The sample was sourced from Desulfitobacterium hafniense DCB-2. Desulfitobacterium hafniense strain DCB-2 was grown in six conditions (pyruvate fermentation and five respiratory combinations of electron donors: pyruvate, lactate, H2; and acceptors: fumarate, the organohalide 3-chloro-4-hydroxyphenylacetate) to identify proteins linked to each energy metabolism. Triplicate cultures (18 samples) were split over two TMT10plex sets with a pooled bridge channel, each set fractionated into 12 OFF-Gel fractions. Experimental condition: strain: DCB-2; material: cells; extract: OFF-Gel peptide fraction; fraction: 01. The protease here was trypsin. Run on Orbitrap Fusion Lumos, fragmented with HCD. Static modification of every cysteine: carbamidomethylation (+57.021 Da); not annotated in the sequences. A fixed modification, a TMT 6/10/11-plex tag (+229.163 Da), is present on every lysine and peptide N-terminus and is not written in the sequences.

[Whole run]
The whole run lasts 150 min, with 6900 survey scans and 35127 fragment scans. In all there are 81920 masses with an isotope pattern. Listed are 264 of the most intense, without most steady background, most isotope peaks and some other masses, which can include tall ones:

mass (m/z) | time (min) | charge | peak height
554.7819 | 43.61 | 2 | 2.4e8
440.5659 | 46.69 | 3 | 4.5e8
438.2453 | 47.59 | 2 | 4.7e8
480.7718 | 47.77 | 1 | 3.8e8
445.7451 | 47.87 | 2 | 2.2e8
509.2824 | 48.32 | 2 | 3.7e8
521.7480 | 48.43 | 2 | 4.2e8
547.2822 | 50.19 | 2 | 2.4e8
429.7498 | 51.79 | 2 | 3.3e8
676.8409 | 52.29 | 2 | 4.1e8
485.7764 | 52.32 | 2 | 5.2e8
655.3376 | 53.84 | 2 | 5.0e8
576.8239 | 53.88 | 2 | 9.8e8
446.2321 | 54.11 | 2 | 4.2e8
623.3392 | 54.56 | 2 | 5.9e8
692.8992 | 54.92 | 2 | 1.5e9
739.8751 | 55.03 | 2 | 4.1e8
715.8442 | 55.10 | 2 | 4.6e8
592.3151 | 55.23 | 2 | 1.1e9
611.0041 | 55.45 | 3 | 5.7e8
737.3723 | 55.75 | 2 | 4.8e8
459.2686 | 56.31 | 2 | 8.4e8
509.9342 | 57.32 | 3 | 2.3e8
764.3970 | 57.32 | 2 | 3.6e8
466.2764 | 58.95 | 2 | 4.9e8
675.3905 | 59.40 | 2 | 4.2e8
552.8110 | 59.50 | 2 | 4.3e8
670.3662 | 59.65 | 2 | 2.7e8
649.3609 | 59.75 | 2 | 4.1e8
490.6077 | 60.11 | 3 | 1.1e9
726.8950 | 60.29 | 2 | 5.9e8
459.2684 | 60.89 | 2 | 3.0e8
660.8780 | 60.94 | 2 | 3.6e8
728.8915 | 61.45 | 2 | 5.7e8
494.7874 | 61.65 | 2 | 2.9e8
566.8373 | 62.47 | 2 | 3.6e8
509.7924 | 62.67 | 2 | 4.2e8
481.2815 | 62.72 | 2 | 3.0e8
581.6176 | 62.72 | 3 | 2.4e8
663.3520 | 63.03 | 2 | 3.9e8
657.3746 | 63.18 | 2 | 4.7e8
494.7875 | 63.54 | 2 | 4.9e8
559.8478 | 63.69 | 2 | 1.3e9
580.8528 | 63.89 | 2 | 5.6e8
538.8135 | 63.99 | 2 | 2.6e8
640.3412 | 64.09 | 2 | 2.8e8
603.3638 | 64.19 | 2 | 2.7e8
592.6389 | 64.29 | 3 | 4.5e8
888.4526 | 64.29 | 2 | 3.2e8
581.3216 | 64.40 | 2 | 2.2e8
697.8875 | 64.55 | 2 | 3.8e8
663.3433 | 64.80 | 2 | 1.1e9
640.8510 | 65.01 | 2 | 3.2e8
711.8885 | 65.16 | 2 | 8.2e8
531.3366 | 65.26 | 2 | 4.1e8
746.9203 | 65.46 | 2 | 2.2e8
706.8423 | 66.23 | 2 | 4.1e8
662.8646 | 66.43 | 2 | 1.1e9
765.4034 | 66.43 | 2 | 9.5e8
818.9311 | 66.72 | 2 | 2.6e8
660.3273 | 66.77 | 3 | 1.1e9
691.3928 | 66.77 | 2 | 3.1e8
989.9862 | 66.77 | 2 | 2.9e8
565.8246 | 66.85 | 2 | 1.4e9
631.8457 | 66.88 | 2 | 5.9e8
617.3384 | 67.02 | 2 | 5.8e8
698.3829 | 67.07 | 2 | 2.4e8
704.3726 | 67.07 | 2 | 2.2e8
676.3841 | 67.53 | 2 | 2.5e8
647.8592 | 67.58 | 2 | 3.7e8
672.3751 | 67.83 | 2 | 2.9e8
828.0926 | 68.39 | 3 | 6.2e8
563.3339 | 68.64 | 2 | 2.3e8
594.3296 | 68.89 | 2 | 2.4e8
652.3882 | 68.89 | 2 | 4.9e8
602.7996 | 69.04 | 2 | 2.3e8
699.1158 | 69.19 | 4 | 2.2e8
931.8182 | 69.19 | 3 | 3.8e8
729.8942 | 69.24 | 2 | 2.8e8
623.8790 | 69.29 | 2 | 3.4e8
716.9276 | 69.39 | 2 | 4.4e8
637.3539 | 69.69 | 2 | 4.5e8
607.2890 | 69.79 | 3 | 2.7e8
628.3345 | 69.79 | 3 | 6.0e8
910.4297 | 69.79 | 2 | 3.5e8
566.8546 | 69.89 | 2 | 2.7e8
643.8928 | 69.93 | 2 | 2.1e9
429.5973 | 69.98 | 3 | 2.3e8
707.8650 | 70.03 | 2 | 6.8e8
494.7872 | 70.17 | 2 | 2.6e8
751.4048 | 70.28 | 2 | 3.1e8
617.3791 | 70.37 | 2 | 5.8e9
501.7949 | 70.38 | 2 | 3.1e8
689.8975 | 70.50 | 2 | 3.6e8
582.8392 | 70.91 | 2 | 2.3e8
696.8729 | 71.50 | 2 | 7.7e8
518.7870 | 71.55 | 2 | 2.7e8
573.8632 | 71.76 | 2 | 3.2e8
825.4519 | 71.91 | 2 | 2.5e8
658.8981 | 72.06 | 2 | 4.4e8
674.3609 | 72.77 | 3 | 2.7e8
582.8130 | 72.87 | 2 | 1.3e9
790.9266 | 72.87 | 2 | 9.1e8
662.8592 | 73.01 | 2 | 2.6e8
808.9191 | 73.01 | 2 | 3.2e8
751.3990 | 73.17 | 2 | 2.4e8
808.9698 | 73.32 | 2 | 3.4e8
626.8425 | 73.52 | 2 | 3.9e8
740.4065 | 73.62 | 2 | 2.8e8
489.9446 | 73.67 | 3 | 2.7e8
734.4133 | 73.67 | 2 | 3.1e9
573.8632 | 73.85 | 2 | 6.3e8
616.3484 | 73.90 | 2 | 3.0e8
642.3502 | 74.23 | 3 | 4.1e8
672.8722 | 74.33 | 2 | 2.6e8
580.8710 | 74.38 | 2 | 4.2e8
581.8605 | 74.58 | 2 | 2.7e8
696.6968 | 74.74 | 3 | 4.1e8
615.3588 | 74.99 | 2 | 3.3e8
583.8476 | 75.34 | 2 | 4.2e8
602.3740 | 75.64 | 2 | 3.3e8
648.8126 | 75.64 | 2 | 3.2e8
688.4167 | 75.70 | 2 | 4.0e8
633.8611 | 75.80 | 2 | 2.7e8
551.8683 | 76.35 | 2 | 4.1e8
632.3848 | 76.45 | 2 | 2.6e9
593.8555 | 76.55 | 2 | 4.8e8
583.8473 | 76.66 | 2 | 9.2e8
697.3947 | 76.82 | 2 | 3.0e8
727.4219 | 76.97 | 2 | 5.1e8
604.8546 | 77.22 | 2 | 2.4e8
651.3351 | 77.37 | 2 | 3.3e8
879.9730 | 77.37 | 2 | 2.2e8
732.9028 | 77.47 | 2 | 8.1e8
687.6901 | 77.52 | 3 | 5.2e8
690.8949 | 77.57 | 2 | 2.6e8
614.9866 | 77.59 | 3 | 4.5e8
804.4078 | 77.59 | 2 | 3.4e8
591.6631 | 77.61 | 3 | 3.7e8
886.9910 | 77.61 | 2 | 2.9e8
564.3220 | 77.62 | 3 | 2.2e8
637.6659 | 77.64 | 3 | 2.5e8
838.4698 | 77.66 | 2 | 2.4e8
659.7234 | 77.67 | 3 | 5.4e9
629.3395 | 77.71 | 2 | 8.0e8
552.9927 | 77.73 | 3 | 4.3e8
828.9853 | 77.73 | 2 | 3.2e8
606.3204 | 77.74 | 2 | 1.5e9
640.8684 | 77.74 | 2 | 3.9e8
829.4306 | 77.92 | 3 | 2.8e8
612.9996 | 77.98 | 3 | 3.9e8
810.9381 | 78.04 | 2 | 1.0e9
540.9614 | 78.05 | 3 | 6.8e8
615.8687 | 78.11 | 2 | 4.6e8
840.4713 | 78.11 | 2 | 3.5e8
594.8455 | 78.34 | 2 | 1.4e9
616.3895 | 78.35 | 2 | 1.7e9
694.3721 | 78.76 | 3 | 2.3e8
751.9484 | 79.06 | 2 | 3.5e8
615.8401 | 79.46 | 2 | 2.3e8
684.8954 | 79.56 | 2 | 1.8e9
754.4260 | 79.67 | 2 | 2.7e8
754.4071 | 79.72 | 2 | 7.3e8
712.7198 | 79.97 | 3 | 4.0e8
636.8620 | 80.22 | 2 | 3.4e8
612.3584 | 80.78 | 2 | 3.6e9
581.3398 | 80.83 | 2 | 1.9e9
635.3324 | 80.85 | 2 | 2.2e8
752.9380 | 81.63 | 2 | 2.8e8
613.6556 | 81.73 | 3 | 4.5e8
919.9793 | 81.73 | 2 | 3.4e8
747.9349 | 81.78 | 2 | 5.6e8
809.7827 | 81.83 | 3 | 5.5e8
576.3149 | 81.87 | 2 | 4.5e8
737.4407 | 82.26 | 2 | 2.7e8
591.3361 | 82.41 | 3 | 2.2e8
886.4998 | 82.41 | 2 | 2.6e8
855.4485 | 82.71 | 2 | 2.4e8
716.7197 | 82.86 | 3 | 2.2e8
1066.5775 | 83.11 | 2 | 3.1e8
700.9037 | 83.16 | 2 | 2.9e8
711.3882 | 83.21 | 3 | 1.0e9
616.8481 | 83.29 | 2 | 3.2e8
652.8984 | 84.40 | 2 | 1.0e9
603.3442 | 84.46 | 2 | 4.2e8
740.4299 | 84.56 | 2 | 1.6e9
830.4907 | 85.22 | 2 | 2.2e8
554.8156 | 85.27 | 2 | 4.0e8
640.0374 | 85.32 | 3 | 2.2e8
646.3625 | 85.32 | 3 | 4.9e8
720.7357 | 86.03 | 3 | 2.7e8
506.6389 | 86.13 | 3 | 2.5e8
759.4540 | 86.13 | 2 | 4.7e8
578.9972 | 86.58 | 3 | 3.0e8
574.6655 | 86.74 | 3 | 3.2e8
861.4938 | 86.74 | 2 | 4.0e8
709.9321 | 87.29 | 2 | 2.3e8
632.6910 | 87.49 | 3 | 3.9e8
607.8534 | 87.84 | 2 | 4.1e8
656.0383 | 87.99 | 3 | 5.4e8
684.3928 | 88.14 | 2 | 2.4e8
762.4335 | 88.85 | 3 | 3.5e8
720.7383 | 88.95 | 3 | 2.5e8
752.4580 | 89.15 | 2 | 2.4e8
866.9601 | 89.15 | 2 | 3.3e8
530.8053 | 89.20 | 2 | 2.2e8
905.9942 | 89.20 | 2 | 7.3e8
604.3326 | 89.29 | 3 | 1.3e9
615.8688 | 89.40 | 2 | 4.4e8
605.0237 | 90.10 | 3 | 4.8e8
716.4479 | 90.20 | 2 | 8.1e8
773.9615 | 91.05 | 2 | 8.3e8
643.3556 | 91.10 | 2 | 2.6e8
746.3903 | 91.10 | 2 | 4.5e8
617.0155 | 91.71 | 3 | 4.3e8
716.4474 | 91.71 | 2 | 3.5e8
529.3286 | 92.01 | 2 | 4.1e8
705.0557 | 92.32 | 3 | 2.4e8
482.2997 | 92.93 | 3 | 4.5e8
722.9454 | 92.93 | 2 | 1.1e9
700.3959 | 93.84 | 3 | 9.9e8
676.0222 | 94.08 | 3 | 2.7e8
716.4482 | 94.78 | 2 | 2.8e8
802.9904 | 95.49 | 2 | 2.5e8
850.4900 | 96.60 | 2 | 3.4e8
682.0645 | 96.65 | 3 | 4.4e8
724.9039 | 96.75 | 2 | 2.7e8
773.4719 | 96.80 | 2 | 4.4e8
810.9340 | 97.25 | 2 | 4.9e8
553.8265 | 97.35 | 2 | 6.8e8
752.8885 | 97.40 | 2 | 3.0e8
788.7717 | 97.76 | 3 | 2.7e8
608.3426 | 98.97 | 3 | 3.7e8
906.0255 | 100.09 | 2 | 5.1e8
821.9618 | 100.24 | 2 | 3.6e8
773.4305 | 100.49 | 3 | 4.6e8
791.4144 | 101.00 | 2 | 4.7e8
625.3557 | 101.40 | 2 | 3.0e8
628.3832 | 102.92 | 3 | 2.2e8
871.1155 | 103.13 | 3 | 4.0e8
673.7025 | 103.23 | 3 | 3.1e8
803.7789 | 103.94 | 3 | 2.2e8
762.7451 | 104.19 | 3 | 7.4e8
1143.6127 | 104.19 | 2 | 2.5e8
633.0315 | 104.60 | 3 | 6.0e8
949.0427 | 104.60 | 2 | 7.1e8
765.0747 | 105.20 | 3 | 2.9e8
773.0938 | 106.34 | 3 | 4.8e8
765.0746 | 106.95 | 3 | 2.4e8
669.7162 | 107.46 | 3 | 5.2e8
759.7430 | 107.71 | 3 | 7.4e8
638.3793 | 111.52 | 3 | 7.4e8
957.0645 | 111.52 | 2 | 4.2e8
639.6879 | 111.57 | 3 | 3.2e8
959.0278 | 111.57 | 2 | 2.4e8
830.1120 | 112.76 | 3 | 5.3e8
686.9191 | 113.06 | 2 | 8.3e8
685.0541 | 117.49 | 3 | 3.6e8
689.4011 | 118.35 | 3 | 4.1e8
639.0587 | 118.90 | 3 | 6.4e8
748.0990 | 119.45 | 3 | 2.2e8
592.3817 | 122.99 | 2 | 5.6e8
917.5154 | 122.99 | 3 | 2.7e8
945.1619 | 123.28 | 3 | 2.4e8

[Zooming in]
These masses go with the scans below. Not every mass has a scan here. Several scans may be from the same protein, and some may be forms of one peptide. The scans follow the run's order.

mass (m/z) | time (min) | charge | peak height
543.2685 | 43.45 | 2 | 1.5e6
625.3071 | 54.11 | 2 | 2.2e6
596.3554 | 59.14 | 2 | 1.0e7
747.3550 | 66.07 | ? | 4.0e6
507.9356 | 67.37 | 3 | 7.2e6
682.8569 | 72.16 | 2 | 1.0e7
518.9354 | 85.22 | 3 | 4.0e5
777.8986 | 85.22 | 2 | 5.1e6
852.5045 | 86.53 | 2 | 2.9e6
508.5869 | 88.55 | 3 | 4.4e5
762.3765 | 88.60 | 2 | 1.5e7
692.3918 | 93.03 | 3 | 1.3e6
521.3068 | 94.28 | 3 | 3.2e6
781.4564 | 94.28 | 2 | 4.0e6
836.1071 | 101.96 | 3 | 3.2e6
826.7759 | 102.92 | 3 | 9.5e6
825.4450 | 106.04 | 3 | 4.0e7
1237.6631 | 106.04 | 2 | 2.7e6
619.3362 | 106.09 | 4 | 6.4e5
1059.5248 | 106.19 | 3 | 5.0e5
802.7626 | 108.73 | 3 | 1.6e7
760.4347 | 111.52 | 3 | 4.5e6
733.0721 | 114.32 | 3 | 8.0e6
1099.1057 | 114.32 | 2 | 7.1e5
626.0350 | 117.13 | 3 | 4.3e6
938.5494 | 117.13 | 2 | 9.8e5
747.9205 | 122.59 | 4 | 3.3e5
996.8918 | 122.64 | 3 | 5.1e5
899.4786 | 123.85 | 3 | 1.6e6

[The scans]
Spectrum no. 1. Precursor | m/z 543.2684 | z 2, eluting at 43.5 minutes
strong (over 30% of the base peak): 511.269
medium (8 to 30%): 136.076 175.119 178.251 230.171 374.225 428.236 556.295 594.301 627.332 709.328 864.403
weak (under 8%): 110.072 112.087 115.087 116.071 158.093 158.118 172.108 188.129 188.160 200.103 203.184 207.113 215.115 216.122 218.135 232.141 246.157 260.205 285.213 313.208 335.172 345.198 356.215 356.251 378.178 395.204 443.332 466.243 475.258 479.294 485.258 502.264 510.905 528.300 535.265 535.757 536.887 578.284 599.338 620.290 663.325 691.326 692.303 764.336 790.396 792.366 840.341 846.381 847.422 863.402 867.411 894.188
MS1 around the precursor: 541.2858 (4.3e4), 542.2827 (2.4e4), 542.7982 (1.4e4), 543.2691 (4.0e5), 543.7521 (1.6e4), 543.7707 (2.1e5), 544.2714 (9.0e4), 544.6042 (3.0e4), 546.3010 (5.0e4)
Assignment: M(+15.99)DGAAYGR (99%)
From: L-lactate permease (Dhaf_3390, B8G2Q8)
Ions assigned:
112.087: Imm-R-NH3
136.076: Imm-Y
158.093: y1-NH3
175.119: y1
200.103: GAA internal
215.115: y2-NH3
230.171: whole tag
232.141: y2
378.178: y3-NH3
395.204: y3
428.236: b2-CH4SO
466.243: y4
485.258: b3-CH4SO
511.269: parent-CH4SO²⁺
556.295: b4-CH4SO
594.301: y6
620.290: b4
627.332: b5-CH4SO
691.326: b5
692.303: y7-NH3
709.328: y7
790.396: b6-CH4SO
847.422: b7-CH4SO

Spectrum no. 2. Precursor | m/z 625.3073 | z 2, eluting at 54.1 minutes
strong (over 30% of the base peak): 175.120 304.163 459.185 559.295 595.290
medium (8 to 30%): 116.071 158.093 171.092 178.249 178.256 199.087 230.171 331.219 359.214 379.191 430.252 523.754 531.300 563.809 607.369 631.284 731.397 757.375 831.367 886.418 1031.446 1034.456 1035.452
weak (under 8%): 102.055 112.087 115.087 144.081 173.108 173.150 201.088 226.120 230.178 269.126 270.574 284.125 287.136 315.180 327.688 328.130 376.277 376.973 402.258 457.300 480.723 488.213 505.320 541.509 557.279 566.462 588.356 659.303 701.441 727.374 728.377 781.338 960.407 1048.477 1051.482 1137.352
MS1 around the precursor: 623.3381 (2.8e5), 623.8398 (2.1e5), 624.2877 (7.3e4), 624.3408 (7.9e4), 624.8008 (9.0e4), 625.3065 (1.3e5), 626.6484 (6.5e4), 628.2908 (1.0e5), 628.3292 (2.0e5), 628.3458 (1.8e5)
Assignment: no reliable match

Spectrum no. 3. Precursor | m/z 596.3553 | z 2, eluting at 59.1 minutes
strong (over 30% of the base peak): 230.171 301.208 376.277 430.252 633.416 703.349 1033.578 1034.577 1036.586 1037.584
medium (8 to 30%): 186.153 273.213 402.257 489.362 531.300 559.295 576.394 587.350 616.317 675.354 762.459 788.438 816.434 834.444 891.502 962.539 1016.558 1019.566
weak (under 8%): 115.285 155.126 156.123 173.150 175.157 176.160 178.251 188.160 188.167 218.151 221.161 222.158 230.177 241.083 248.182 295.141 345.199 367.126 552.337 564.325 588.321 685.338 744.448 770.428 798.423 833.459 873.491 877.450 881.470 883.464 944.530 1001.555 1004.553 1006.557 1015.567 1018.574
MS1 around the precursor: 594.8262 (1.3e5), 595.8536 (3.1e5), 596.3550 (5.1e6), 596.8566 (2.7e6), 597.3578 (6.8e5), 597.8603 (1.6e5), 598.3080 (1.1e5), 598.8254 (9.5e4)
Assignment: AEEGSLK (99%)
From: Rubredoxin-type Fe(Cys)4 protein (Dhaf_2234, B8FSQ6)
Ions assigned:
230.171: whole tag
273.213: a1
301.208: b1
376.277: y1
402.257: a2
430.252: b2
489.362: y2
531.300: a3
559.295: b3
576.394: y3
587.350: parent-H2O²⁺
588.321: a4
616.317: b4
633.416: y4
675.354: a5
685.338: b5-H2O
703.349: b5
744.448: y5-H2O
762.459: y5
788.438: a6
798.423: b6-H2O
816.434: b6
873.491: y6-H2O
891.502: y6

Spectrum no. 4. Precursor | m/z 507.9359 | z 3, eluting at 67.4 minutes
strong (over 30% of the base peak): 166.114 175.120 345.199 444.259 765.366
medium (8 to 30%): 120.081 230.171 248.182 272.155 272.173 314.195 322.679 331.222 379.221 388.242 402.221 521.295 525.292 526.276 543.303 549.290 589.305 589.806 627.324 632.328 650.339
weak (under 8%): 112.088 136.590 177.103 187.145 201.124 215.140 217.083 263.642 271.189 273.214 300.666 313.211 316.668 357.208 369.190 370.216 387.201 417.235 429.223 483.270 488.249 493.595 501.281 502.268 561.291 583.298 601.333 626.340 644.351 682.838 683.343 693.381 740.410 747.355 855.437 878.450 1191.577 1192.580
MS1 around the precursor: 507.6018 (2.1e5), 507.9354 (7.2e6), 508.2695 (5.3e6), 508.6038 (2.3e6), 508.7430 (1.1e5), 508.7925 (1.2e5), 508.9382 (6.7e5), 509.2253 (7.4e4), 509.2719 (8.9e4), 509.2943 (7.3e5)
Assignment: N(+0.98)GFTDITPDRR (99%)
From: L-lactate permease (Dhaf_3390, B8G2Q8)
Ions assigned:
112.088: Imm-R-NH3
120.081: Imm-F
166.114: y2²⁺
175.120: y1
187.145: IT-CO internal
215.140: IT internal
217.083: TD internal
230.171: whole tag
263.642: y4-NH3²⁺
272.155: y4²⁺
313.211: y2-H2O
314.195: y2-NH3
322.679: y5²⁺
331.222: y2
345.199: b1
369.190: PDR internal
370.216: y6-H2O²⁺
379.221: y6²⁺
402.221: b2
429.223: y3-NH3
521.295: a3
525.292: y4-H2O
526.276: y4-NH3
543.303: y4
549.290: b3
589.305: y10²⁺
589.806: y10²⁺ 13C
626.340: y5-H2O
627.324: y5-NH3
632.328: b4-H2O
644.351: y5
650.339: b4
740.410: y6-NH3
747.355: b5-H2O
765.366: b5
855.437: y7-NH3
878.450: b6
1191.577: b9
1192.580: b9 13C

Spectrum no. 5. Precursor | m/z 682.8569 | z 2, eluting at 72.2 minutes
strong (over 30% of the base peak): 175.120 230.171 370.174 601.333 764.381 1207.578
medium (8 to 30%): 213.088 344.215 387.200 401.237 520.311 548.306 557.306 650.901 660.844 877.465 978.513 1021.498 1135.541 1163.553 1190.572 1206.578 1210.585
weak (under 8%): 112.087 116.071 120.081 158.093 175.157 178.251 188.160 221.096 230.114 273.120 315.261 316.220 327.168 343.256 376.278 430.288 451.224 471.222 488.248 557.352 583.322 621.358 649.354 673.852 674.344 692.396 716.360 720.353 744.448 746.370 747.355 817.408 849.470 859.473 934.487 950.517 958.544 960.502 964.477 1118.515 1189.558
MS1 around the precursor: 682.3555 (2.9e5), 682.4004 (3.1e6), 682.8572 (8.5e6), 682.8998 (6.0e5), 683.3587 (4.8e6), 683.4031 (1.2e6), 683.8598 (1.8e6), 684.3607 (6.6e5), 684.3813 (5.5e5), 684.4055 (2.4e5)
Assignment: NGFTDITPDR (99%)
From: L-lactate permease (Dhaf_3390, B8G2Q8)
Ions assigned:
112.087: Imm-R-NH3
120.081: Imm-F
158.093: y1-NH3
175.120: y1
213.088: PD internal
230.171: whole tag
273.120: y2-NH3
316.220: a1
344.215: b1
370.174: y3-NH3
387.200: y3
401.237: b2
471.222: y4-NH3
488.248: y4
520.311: a3
548.306: b3
583.322: y5-H2O
601.333: y5
621.358: a4
649.354: b4
673.852: parent-H2O²⁺
674.344: parent-NH3²⁺
716.360: y6
746.370: b5-H2O
747.355: b5-NH3
764.381: b5
817.408: y7
849.470: a6
877.465: b6
950.517: a7
960.502: b7-H2O
964.477: y8
978.513: b7
1021.498: y9

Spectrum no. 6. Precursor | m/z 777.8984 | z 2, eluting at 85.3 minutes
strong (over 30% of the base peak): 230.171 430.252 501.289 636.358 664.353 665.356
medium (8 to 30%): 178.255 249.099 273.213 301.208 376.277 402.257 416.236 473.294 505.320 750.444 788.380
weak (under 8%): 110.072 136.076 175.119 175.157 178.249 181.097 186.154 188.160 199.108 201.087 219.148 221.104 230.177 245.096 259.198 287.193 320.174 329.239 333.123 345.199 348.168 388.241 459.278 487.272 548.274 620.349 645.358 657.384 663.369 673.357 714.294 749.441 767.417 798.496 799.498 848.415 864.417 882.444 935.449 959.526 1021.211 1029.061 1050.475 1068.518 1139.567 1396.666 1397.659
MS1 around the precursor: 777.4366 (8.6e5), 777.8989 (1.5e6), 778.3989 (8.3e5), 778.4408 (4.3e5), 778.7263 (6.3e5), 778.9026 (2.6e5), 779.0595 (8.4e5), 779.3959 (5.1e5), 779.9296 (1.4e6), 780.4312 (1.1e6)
Assignment: GEAWDFDEK (90%)
From: L-lactate permease (Dhaf_3390, B8G2Q8)
Ions assigned:
230.171: whole tag
259.198: a1
287.193: b1
376.277: y1
388.241: a2
416.236: b2
459.278: a3
487.272: b3
505.320: y2
620.349: y3
645.358: a4
673.357: b4
767.417: y4
788.380: b5
882.444: y5
935.449: b6
1050.475: b7
1068.518: y6
1139.567: y7

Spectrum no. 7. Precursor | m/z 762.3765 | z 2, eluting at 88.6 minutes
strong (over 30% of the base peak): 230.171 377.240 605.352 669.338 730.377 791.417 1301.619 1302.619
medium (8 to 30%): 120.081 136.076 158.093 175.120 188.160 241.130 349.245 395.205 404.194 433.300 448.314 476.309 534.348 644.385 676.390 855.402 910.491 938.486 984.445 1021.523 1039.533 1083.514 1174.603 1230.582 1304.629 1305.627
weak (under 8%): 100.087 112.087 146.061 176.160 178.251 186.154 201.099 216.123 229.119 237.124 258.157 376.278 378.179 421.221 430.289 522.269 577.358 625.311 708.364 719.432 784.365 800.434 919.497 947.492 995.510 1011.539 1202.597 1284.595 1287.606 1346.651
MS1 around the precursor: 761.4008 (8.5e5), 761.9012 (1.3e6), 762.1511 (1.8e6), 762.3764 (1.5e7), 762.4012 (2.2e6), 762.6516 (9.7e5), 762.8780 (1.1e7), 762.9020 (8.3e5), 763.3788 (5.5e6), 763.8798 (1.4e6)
Assignment: FVEADFTYM(+15.99)R (99%)
From: Uncharacterized protein (Dhaf_3372, B8G2P0)
Ions assigned:
112.087: Imm-R-NH3
120.081: Imm-F
136.076: Imm-Y
158.093: y1-NH3
175.120: y1
230.171: whole tag
258.157: y2-CH4SO
349.245: a1
377.240: b1
421.221: y3-CH4SO
448.314: a2
476.309: b2
522.269: y4-CH4SO
577.358: a3
605.352: b3
669.338: y5-CH4SO
676.390: b4
730.377: parent-CH4SO²⁺
784.365: y6-CH4SO
791.417: b5
855.402: y7-CH4SO
910.491: a6
938.486: b6
984.445: y8-CH4SO
1011.539: a7
1021.523: b7-H2O
1039.533: b7
1083.514: y9-CH4SO
1174.603: a8
1202.597: b8

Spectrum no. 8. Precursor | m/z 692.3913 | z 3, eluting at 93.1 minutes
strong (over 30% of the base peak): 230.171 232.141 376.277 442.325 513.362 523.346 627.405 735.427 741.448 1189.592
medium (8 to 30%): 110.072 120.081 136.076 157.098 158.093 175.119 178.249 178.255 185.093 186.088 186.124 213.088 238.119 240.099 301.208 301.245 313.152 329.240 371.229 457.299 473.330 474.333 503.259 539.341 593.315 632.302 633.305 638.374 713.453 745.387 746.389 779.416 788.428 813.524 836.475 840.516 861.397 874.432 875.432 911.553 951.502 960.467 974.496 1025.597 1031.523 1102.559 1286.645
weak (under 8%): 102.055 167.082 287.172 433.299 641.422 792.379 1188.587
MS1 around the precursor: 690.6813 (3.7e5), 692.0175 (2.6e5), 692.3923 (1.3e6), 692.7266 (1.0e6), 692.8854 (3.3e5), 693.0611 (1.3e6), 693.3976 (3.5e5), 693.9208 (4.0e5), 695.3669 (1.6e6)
Assignment: VLANNVANVDTPDFK (99%)
From: Flagellar basal body rod protein FlgB (Dhaf_4122, B8FTN9)
Ions assigned:
120.081: Imm-F
158.093: AN-CO internal
185.093: PD-CO internal
186.088: AN internal
213.088: PD internal
230.171: whole tag
301.245: a1
329.240: b1
376.277: y1
442.325: b2
513.362: b3
523.346: y2
627.405: b4
638.374: y3
713.453: a5
735.427: y4
741.448: b5
836.475: y5
840.516: b6
911.553: b7
951.502: y6
1025.597: b8

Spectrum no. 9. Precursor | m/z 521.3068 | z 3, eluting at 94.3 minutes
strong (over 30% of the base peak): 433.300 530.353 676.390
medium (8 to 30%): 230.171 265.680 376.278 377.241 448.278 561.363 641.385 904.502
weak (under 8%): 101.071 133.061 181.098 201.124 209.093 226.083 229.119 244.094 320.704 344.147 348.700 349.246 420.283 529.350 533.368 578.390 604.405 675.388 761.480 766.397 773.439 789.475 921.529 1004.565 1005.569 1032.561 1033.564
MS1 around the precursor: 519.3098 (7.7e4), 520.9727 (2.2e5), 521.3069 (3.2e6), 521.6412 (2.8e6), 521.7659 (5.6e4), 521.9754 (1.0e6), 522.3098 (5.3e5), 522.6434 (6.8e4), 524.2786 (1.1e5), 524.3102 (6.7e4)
Assignment: FALDIDQPGK (99%)
From: VanW family protein (Dhaf_3060, B8G022)
Ions assigned:
101.071: Imm-Q
201.124: LD-CO internal
229.119: LD internal
230.171: whole tag
244.094: DQ internal
265.680: y3²⁺
344.147: DID internal
349.246: a1
376.278: y1
377.241: b1
420.283: a2
433.300: y2
448.278: b2
530.353: y3
533.368: a3
561.363: b3
641.385: y4-NH3
676.390: b4
761.480: a5
773.439: y5
789.475: b5
904.502: b6
1004.565: a7
1005.569: a7 13C
1032.561: b7
1033.564: b7 13C

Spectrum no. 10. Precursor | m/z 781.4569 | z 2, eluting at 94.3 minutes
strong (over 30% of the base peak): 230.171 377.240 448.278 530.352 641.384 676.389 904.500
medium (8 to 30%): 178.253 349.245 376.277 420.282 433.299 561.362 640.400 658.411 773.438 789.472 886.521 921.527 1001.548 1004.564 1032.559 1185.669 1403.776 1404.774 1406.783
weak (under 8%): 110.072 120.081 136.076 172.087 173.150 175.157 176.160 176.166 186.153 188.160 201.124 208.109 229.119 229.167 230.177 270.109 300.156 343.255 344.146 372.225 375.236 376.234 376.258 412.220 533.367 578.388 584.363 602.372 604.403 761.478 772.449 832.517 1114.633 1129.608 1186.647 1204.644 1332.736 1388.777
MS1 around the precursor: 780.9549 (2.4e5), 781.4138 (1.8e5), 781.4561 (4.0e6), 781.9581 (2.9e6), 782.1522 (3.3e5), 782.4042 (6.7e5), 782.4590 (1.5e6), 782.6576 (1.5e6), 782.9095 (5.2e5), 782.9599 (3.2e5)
Same neutral mass as scan 9, at another charge and at about the same time. Shared peaks include scan 9's b4, b5, b6, b7, y1, y2, y3 and y5.
Assignment: FALDIDQPGK (99%)
From: VanW family protein (Dhaf_3060, B8G022)
Ions assigned:
120.081: Imm-F
201.124: LD-CO internal
229.119: LD internal
230.171: whole tag
300.156: ALD internal
344.146: DID internal
349.245: a1
376.277: y1
377.240: b1
420.282: a2
433.299: y2
448.278: b2
530.352: y3
533.367: a3
561.362: b3
640.400: y4-H2O
641.384: y4-NH3
658.411: y4
676.389: b4
761.478: a5
772.449: parent-H2O²⁺
773.438: y5
789.472: b5
886.521: y6
904.500: b6
1001.548: y7
1004.564: a7
1032.559: b7
1114.633: y8
1129.608: b8
1185.669: y9

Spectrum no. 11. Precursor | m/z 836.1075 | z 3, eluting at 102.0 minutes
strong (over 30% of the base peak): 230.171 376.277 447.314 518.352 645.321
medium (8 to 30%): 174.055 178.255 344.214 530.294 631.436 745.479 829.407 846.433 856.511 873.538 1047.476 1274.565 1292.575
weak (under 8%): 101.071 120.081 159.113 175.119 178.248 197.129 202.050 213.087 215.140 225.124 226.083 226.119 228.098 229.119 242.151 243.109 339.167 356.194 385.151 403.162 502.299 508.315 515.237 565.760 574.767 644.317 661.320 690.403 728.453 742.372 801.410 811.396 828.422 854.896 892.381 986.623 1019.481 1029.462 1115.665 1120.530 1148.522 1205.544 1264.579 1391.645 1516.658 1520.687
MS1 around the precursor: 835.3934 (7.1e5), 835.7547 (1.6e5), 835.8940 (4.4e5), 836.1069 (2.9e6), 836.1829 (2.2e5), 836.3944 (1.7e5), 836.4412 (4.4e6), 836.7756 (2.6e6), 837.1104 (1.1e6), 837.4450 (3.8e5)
Assignment: NWDPSW(+31.99)TGSVEIQNIAAK (90%)
From: L-lactate permease (Dhaf_3390, B8G2Q8)
Ions assigned:
101.071: Imm-Q
213.087: DP internal
229.119: VE internal
230.171: whole tag
242.151: IQ internal
243.109: QN internal
344.214: b1
356.194: IQN internal
376.277: y1
385.151: PSW(+31.99)-H2O internal
403.162: PSW(+31.99) internal
447.314: y2
502.299: a2
518.352: y3
530.294: b2
631.436: y4
645.321: b3
728.453: y5-NH3
742.372: b4
745.479: y5
801.410: a5
811.396: b5-H2O
829.407: b5
856.511: y6-NH3
873.538: y6
986.623: y7
1019.481: a6
1029.462: b6-H2O
1047.476: b6
1115.665: y8
1120.530: a7
1148.522: b7
1205.544: b8
1264.579: a9
1274.565: b9-H2O
1292.575: b9
1391.645: b10
1520.687: b11

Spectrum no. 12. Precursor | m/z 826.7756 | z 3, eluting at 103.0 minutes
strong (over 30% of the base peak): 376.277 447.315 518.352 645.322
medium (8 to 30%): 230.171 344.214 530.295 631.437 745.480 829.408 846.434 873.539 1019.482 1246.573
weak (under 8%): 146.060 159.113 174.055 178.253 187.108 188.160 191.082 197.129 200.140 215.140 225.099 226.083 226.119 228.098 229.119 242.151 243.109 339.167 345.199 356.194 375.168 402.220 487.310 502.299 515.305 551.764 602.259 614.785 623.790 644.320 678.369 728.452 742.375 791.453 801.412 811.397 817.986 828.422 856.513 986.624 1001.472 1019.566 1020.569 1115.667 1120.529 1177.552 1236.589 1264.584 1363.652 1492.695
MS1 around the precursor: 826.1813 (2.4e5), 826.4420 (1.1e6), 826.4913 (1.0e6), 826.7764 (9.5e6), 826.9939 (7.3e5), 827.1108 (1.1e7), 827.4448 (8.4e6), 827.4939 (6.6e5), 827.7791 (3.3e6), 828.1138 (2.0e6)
Compared with scan 11, the neutral mass is about 28.00 Da lighter. Shared peaks include that scan's y1, y2, y3, y4, y5, y6, y7 and y8. Moved by the same mass: scan 11's b6 to 1019.482, b7 to 1120.529, b8 to 1177.552, b9 to 1264.584, b10 to 1363.652.
Assignment: NWDPSW(+3.99)TGSVEIQNIAAK (90%)
From: L-lactate permease (Dhaf_3390, B8G2Q8)
Ions assigned:
159.113: SV-CO internal
187.108: SV internal
229.119: VE internal
230.171: whole tag
242.151: IQ internal
243.109: QN internal
344.214: b1
356.194: IQN internal
375.168: PSW(+3.99) internal
376.277: y1
447.315: y2
502.299: a2
518.352: y3
530.295: b2
631.437: y4
645.322: b3
728.452: y5-NH3
742.375: b4
745.480: y5
801.412: a5
811.397: b5-H2O
829.408: b5
856.513: y6-NH3
873.539: y6
986.624: y7
1001.472: b6-H2O
1019.482: b6
1115.667: y8
1120.529: b7
1177.552: b8
1236.589: a9
1246.573: b9-H2O
1264.584: b9
1363.652: b10
1492.695: b11

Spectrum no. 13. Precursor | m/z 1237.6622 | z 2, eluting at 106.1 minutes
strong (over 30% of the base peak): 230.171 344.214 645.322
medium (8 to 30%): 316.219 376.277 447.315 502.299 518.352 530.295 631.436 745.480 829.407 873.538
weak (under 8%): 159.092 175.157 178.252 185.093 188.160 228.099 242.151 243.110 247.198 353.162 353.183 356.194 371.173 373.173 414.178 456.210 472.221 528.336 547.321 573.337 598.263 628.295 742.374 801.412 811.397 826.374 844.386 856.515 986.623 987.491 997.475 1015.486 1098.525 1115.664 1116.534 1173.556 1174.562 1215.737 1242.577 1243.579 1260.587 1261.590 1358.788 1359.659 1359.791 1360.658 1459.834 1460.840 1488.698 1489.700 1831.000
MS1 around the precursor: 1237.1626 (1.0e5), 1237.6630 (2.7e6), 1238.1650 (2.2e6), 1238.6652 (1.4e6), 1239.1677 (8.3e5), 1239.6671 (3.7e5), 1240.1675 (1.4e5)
Relative to scan 12, this peptide measures about 4.00 Da lighter. The peaks in common include that scan's y1, y2, y3, y4, y5, y6, y7 and y8. Shifted by that mass: that scan's b6 to 1015.486, b7 to 1116.534, b8 to 1173.556, b9 to 1260.587, b10 to 1359.659.
Assignment: NWDPSWTGSVEIQNIAAK (99%)
From: L-lactate permease (Dhaf_3390, B8G2Q8)
Ions assigned:
159.092: Imm-W
185.093: PS internal
230.171: whole tag
242.151: IQ internal
243.110: QN internal
316.219: a1
344.214: b1
353.162: PSW-H2O internal
356.194: IQN internal
371.173: PSW internal
373.173: GSVE internal
376.277: y1
447.315: y2
472.221: PSWT internal
502.299: a2
518.352: y3
530.295: b2
628.295: b3-NH3
631.436: y4
645.322: b3
742.374: b4
745.480: y5
801.412: a5
811.397: b5-H2O
829.407: b5
856.515: y6-NH3
873.538: y6
986.623: y7
987.491: a6
997.475: b6-H2O
1015.486: b6
1098.525: b7-H2O
1115.664: y8
1116.534: b7
1173.556: b8
1174.562: b8 13C
1242.577: b9-H2O
1243.579: b9-H2O 13C
1260.587: b9
1261.590: b9 13C
1358.788: y11
1359.659: b10
1359.791: y11 13C
1360.658: b10 13C
1459.834: y12
1460.840: y12 13C
1488.698: b11
1489.700: b11 13C

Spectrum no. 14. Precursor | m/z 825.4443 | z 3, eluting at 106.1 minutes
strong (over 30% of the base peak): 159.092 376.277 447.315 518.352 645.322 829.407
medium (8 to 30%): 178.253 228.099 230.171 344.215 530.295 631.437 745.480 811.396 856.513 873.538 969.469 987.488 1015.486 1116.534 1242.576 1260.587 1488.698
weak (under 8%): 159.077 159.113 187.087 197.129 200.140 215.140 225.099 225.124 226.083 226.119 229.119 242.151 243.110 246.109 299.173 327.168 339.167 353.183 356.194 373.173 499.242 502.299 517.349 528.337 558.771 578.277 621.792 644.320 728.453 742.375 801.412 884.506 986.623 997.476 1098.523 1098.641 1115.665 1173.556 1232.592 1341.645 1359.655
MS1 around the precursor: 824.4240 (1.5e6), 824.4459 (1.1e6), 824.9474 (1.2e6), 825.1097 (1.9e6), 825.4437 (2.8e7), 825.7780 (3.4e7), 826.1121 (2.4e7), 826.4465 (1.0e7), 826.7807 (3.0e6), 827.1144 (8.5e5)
Same neutral mass as scan 13, at another charge and at about the same time. The peaks in common include that scan's y1, y2, y3, y4, y5, y6, y7 and y8.
Assignment: NWDPSWTGSVEIQNIAAK (99%)
From: L-lactate permease (Dhaf_3390, B8G2Q8)
Ions assigned:
159.077: TG internal
159.092: Imm-W
228.099: TGS-H2O internal
229.119: VE internal
230.171: whole tag
242.151: IQ internal
243.110: QN internal
246.109: TGS internal
299.173: NIA internal
344.215: b1
356.194: IQN internal
373.173: GSVE internal
376.277: y1
447.315: y2
502.299: a2
518.352: y3
530.295: b2
631.437: y4
645.322: b3
728.453: y5-NH3
742.375: b4
745.480: y5
801.412: a5
811.396: b5-H2O
829.407: b5
856.513: y6-NH3
873.538: y6
986.623: y7
987.488: a6
997.476: b6-H2O
1015.486: b6
1098.523: b7-H2O
1098.641: y8-NH3
1115.665: y8
1116.534: b7
1173.556: b8
1232.592: a9
1242.576: b9-H2O
1260.587: b9
1341.645: b10-H2O
1359.655: b10
1488.698: b11

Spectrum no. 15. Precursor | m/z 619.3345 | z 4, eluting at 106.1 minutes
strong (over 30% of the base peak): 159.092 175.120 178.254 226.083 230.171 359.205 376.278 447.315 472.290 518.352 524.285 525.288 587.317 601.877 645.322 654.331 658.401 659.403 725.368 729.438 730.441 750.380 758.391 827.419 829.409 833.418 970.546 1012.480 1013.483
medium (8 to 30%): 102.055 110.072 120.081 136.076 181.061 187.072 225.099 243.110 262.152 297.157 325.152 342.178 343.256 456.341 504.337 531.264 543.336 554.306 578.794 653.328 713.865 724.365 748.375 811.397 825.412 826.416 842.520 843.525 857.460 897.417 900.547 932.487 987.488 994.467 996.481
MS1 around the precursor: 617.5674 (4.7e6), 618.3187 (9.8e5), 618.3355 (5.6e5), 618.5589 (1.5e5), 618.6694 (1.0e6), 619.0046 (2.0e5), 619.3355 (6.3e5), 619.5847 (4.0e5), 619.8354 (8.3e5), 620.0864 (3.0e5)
The same neutral mass as scan 13, at another charge and at about the same time. The peaks in common include scan 13's b3, b5, y1, y2 and y3.
Assignment: NWDPSWTGSVEIQNIAAK (90%)
From: L-lactate permease (Dhaf_3390, B8G2Q8)
Ions assigned:
102.055: Imm-E
159.092: Imm-W
230.171: whole tag
376.278: y1
447.315: y2
518.352: y3
645.322: b3
724.365: b4-H2O
811.397: b5-H2O
829.409: b5

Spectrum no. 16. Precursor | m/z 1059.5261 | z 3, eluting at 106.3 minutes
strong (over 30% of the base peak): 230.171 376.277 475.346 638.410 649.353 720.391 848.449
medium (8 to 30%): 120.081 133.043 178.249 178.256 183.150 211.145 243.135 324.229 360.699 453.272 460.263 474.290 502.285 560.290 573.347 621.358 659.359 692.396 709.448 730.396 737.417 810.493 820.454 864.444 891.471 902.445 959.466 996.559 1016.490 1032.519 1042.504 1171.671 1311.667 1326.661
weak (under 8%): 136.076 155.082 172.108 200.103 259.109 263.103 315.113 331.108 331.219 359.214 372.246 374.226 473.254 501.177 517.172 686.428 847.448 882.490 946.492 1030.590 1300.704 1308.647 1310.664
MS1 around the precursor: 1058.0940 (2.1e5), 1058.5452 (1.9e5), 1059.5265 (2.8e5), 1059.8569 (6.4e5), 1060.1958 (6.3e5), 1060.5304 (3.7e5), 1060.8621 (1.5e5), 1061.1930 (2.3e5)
Assignment: not identified

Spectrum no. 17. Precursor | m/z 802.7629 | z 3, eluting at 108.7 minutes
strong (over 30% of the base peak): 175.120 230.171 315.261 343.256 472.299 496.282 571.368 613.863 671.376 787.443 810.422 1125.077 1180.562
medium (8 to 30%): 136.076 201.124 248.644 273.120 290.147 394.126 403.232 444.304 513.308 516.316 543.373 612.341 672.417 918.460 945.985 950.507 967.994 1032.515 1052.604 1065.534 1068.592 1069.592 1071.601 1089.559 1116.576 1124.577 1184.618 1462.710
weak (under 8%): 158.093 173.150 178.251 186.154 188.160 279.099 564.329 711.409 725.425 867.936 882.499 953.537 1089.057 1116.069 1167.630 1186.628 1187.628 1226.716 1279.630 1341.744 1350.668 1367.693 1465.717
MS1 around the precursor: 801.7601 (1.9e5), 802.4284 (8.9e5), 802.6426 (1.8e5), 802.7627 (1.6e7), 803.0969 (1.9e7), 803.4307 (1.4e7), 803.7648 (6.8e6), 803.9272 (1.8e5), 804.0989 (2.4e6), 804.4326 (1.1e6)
Assignment: unassigned

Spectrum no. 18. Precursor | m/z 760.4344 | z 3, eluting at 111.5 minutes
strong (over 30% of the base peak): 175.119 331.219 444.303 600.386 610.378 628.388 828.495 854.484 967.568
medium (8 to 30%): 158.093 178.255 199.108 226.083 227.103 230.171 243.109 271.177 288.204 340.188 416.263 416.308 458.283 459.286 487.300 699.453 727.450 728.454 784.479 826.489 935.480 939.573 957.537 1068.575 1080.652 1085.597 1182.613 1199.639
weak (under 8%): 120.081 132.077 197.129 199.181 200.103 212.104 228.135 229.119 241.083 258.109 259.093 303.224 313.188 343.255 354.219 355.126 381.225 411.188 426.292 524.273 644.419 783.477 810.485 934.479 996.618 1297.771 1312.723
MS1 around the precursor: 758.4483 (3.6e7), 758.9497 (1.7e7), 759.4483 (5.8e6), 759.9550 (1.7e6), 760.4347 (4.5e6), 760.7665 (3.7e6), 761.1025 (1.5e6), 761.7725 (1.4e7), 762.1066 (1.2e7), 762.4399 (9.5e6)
Assignment: TIPSPELLNQEEVLAQLR (99%)
From: VanW family protein (Dhaf_3060, B8G022)
Ions assigned:
158.093: y1-NH3
175.119: y1
199.108: PE-CO internal
200.103: AQ internal
227.103: PE internal
228.135: LN internal
229.119: EV internal
230.171: whole tag
241.083: EE-H2O internal
243.109: NQ internal
258.109: QE internal
259.093: EE internal
271.177: y2-NH3
288.204: y2
303.224: a1
313.188: LAQ internal
331.219: b1
340.188: PEL internal
411.188: PSPE internal
416.263: y3
416.308: a2
426.292: b2-H2O
444.303: b2
487.300: y4
524.273: PSPEL internal
600.386: y5
610.378: b4-H2O
628.388: b4
699.453: y6
810.485: y7-H2O
826.489: a6
828.495: y7
854.484: b6
939.573: a7
957.537: y8
967.568: b7
1068.575: y9-NH3
1080.652: b8
1085.597: y9
1182.613: y10-NH3
1199.639: y10
1312.723: y11

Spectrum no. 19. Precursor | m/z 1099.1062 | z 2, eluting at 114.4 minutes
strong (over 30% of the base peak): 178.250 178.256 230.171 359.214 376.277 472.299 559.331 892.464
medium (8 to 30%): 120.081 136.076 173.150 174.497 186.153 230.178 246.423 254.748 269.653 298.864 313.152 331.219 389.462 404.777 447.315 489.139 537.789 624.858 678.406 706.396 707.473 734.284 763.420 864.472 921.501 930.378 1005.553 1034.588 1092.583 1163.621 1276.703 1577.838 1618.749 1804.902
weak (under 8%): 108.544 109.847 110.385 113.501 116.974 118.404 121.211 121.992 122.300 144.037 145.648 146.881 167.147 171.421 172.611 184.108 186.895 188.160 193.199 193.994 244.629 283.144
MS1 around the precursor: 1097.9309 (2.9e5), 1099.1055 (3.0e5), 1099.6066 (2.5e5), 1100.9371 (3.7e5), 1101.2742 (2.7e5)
Assignment: ELSFGELSALCSNLAK (99%)
From: Rubredoxin-type Fe(Cys)4 protein (Dhaf_2234, B8FSQ6)
Ions assigned:
120.081: Imm-F
230.171: whole tag
331.219: a1
359.214: b1
376.277: y1
447.315: y2
472.299: b2
559.331: b3
678.406: a4
706.396: b4
763.420: b5
864.472: a6
892.464: b6
921.501: y6
1005.553: b7
1034.588: y7
1092.583: b8
1163.621: b9
1276.703: b10
1804.902: b15-NH3

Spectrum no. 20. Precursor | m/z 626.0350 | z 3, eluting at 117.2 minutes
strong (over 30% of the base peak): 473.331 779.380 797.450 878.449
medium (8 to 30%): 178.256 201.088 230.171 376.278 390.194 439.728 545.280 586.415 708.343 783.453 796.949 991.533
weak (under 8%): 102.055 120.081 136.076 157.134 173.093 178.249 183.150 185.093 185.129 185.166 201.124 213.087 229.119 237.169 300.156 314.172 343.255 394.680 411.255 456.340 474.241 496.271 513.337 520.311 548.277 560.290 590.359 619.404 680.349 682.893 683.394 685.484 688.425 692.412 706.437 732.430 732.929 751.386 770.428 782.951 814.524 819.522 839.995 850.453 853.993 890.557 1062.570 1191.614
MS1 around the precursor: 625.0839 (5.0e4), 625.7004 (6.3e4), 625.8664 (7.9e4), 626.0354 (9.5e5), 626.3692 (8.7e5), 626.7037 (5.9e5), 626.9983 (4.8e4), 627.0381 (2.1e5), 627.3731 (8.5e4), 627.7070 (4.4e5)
Assignment: DEAYAVLAEVIPK (99%)
From: VanW family protein (Dhaf_3060, B8G022)
Ions assigned:
102.055: Imm-E
136.076: Imm-Y
157.134: LA-CO internal
173.093: EA-CO internal
185.129: LA internal
201.088: EA internal
201.124: EV-CO internal
229.119: EV internal
230.171: whole tag
237.169: y2²⁺
300.156: AEV internal
314.172: LAE internal
376.278: y1
473.331: y2
474.241: b2
545.280: b3
586.415: y3
680.349: a4
685.484: y4
708.343: b4
751.386: a5
779.380: b5
814.524: y5
850.453: a6
878.449: b6
991.533: b7
1062.570: b8
1191.614: b9
Apparently also in the isolation window: LIYSIAENV/2 at m/z 625.87, with b2 456.340, b3 619.404, b4 706.437, b5 819.522, b6 890.557

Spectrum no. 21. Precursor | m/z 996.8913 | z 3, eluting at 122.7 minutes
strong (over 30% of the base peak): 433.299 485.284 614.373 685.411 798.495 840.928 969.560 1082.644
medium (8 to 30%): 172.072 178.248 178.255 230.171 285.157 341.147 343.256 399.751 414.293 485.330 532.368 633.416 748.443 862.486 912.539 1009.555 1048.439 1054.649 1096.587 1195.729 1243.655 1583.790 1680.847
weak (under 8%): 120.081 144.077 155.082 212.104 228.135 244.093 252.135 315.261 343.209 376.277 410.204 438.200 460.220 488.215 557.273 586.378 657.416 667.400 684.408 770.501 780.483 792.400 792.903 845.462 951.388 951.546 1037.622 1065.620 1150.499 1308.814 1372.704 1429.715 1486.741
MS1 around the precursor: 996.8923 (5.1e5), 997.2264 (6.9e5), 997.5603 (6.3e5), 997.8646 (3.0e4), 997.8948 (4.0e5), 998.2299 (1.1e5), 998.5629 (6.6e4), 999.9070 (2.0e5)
Assignment: LAAEAINGLILPPGGEFSFNDTVGK (99%)
From: VanW family protein (Dhaf_3060, B8G022)
Ions assigned:
120.081: Imm-F
144.077: NG-CO internal
155.082: PG internal
172.072: NG internal
212.104: PGG internal
228.135: IN internal
230.171: whole tag
244.093: GGE internal
252.135: PPG internal
285.157: ING internal
315.261: a1
341.147: PGGE internal
343.256: b1
376.277: y1
414.293: b2
433.299: y2
438.200: PPGGE internal
485.330: b3
488.215: PGGEF internal
532.368: y3
586.378: a4
614.373: b4
633.416: y4
657.416: a5
667.400: b5-H2O
685.411: b5
748.443: y5
770.501: a6
780.483: b6-H2O
792.400: y13²⁺
792.903: y13²⁺ 13C
798.495: b6
840.928: y14²⁺
845.462: y6-NH3
862.486: y6
912.539: b7
951.546: b8-H2O
969.560: b8
1009.555: y7
1054.649: a9
1065.620: b9-NH3
1082.644: b9
1096.587: y8
1195.729: b10
1243.655: y9
1308.814: b11
1372.704: y10
1429.715: y11
1486.741: y12
1583.790: y13
1680.847: y14

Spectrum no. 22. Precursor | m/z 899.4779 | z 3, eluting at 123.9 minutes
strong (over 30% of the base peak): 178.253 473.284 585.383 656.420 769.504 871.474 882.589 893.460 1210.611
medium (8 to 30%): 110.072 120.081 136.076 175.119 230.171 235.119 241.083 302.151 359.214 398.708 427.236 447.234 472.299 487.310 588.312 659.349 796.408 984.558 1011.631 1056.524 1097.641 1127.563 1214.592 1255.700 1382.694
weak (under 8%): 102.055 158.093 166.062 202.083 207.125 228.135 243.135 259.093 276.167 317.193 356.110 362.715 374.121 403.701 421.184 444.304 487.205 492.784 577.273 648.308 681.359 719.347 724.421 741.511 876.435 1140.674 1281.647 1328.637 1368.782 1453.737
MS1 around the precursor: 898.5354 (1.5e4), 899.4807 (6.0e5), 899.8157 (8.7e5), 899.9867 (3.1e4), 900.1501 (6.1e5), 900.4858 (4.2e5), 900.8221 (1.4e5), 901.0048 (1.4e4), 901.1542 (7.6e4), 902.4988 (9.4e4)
Assignment: ELLALIEEDLNSAYPHAN(+0.98)GVAAR (99%)
From: Rubredoxin-type Fe(Cys)4 protein (Dhaf_2234, B8FSQ6)
Ions assigned:
102.055: Imm-E
110.072: Imm-H
136.076: Imm-Y
158.093: y1-NH3
175.119: y1
202.083: NS internal
207.125: PH-CO internal
228.135: LN internal
230.171: whole tag
235.119: PH internal
241.083: EE-H2O internal
243.135: IE internal
259.093: EE internal
317.193: y3
356.110: EED-H2O internal
359.214: b1
374.121: EED internal
398.708: y8²⁺
421.184: PHAN(+0.98) internal
444.304: a2
447.234: y9²⁺
472.299: b2
473.284: y5
487.205: IEED internal
577.273: PHAN(+0.98)GV internal
585.383: b3
588.312: y6
656.420: b4
659.349: y7
741.511: a5
769.504: b5
796.408: y8
876.435: y9-NH3
882.589: b6
893.460: y9
1011.631: b7
1056.524: y10
1127.563: y11
1140.674: b8
1214.592: y12
1255.700: b9
1328.637: y13
1368.782: b10

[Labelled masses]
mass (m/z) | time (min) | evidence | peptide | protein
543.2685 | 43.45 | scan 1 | M(+15.99)DGAAYGR | L-lactate permease (B8G2Q8)
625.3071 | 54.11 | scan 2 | not assigned | -
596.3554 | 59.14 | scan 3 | AEEGSLK | Rubredoxin-type Fe(Cys)4 protein (B8FSQ6)
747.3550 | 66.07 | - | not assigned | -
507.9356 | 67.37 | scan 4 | N(+0.98)GFTDITPDRR | L-lactate permease (B8G2Q8)
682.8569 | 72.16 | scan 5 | NGFTDITPDR | L-lactate permease (B8G2Q8)
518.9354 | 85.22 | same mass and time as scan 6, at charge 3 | GEAWDFDEK | L-lactate permease (B8G2Q8)
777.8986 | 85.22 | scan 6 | GEAWDFDEK | L-lactate permease (B8G2Q8)
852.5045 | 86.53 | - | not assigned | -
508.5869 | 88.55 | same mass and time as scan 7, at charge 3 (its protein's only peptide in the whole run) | FVEADFTYM(+15.99)R | Uncharacterized protein (B8G2P0) (rests on one peptide)
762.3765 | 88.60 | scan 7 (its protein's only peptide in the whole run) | FVEADFTYM(+15.99)R | Uncharacterized protein (B8G2P0) (rests on one peptide)
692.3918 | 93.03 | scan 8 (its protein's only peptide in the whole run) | VLANNVANVDTPDFK | Flagellar basal body rod protein FlgB (B8FTN9) (rests on one peptide)
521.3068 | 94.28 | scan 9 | FALDIDQPGK | VanW family protein (B8G022)
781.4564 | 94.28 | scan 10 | FALDIDQPGK | VanW family protein (B8G022)
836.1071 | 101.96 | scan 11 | NWDPSW(+31.99)TGSVEIQNIAAK | L-lactate permease (B8G2Q8)
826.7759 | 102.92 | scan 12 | NWDPSW(+3.99)TGSVEIQNIAAK | L-lactate permease (B8G2Q8)
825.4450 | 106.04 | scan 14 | NWDPSWTGSVEIQNIAAK | L-lactate permease (B8G2Q8)
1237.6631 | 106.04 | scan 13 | NWDPSWTGSVEIQNIAAK | L-lactate permease (B8G2Q8)
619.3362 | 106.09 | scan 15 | NWDPSWTGSVEIQNIAAK | L-lactate permease (B8G2Q8)
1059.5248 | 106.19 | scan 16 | not assigned | -
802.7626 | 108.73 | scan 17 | not assigned | -
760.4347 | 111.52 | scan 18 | TIPSPELLNQEEVLAQLR | VanW family protein (B8G022)
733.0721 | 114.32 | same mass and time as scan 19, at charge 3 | ELSFGELSALCSNLAK | Rubredoxin-type Fe(Cys)4 protein (B8FSQ6)
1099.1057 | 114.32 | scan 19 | ELSFGELSALCSNLAK | Rubredoxin-type Fe(Cys)4 protein (B8FSQ6)
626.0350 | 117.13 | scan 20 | DEAYAVLAEVIPK | VanW family protein (B8G022)
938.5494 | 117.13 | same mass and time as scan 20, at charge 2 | DEAYAVLAEVIPK | VanW family protein (B8G022)
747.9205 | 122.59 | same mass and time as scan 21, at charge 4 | LAAEAINGLILPPGGEFSFNDTVGK | VanW family protein (B8G022)
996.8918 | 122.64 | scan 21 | LAAEAINGLILPPGGEFSFNDTVGK | VanW family protein (B8G022)
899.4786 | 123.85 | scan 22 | ELLALIEEDLNSAYPHAN(+0.98)GVAAR | Rubredoxin-type Fe(Cys)4 protein (B8FSQ6)

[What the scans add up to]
- Scans 1, 4, 5, 6, 11, 12, 13, 14 and 15: 5 peptides of L-lactate permease (Dhaf_3390, B8G2Q8). These scans cover residues 93-103, 289-297, 299-316 and 391-398 of its 601 residues.
- Scans 3, 19 and 22: 3 peptides of Rubredoxin-type Fe(Cys)4 protein (Dhaf_2234, B8FSQ6). These scans cover residues 74-89 and 117-146 of its 221 residues.
- Scans 9, 10, 18, 20 and 21: 4 peptides of VanW family protein (Dhaf_3060, B8G022). These scans cover residues 54-66, 115-132, 134-143 and 226-250 of its 373 residues.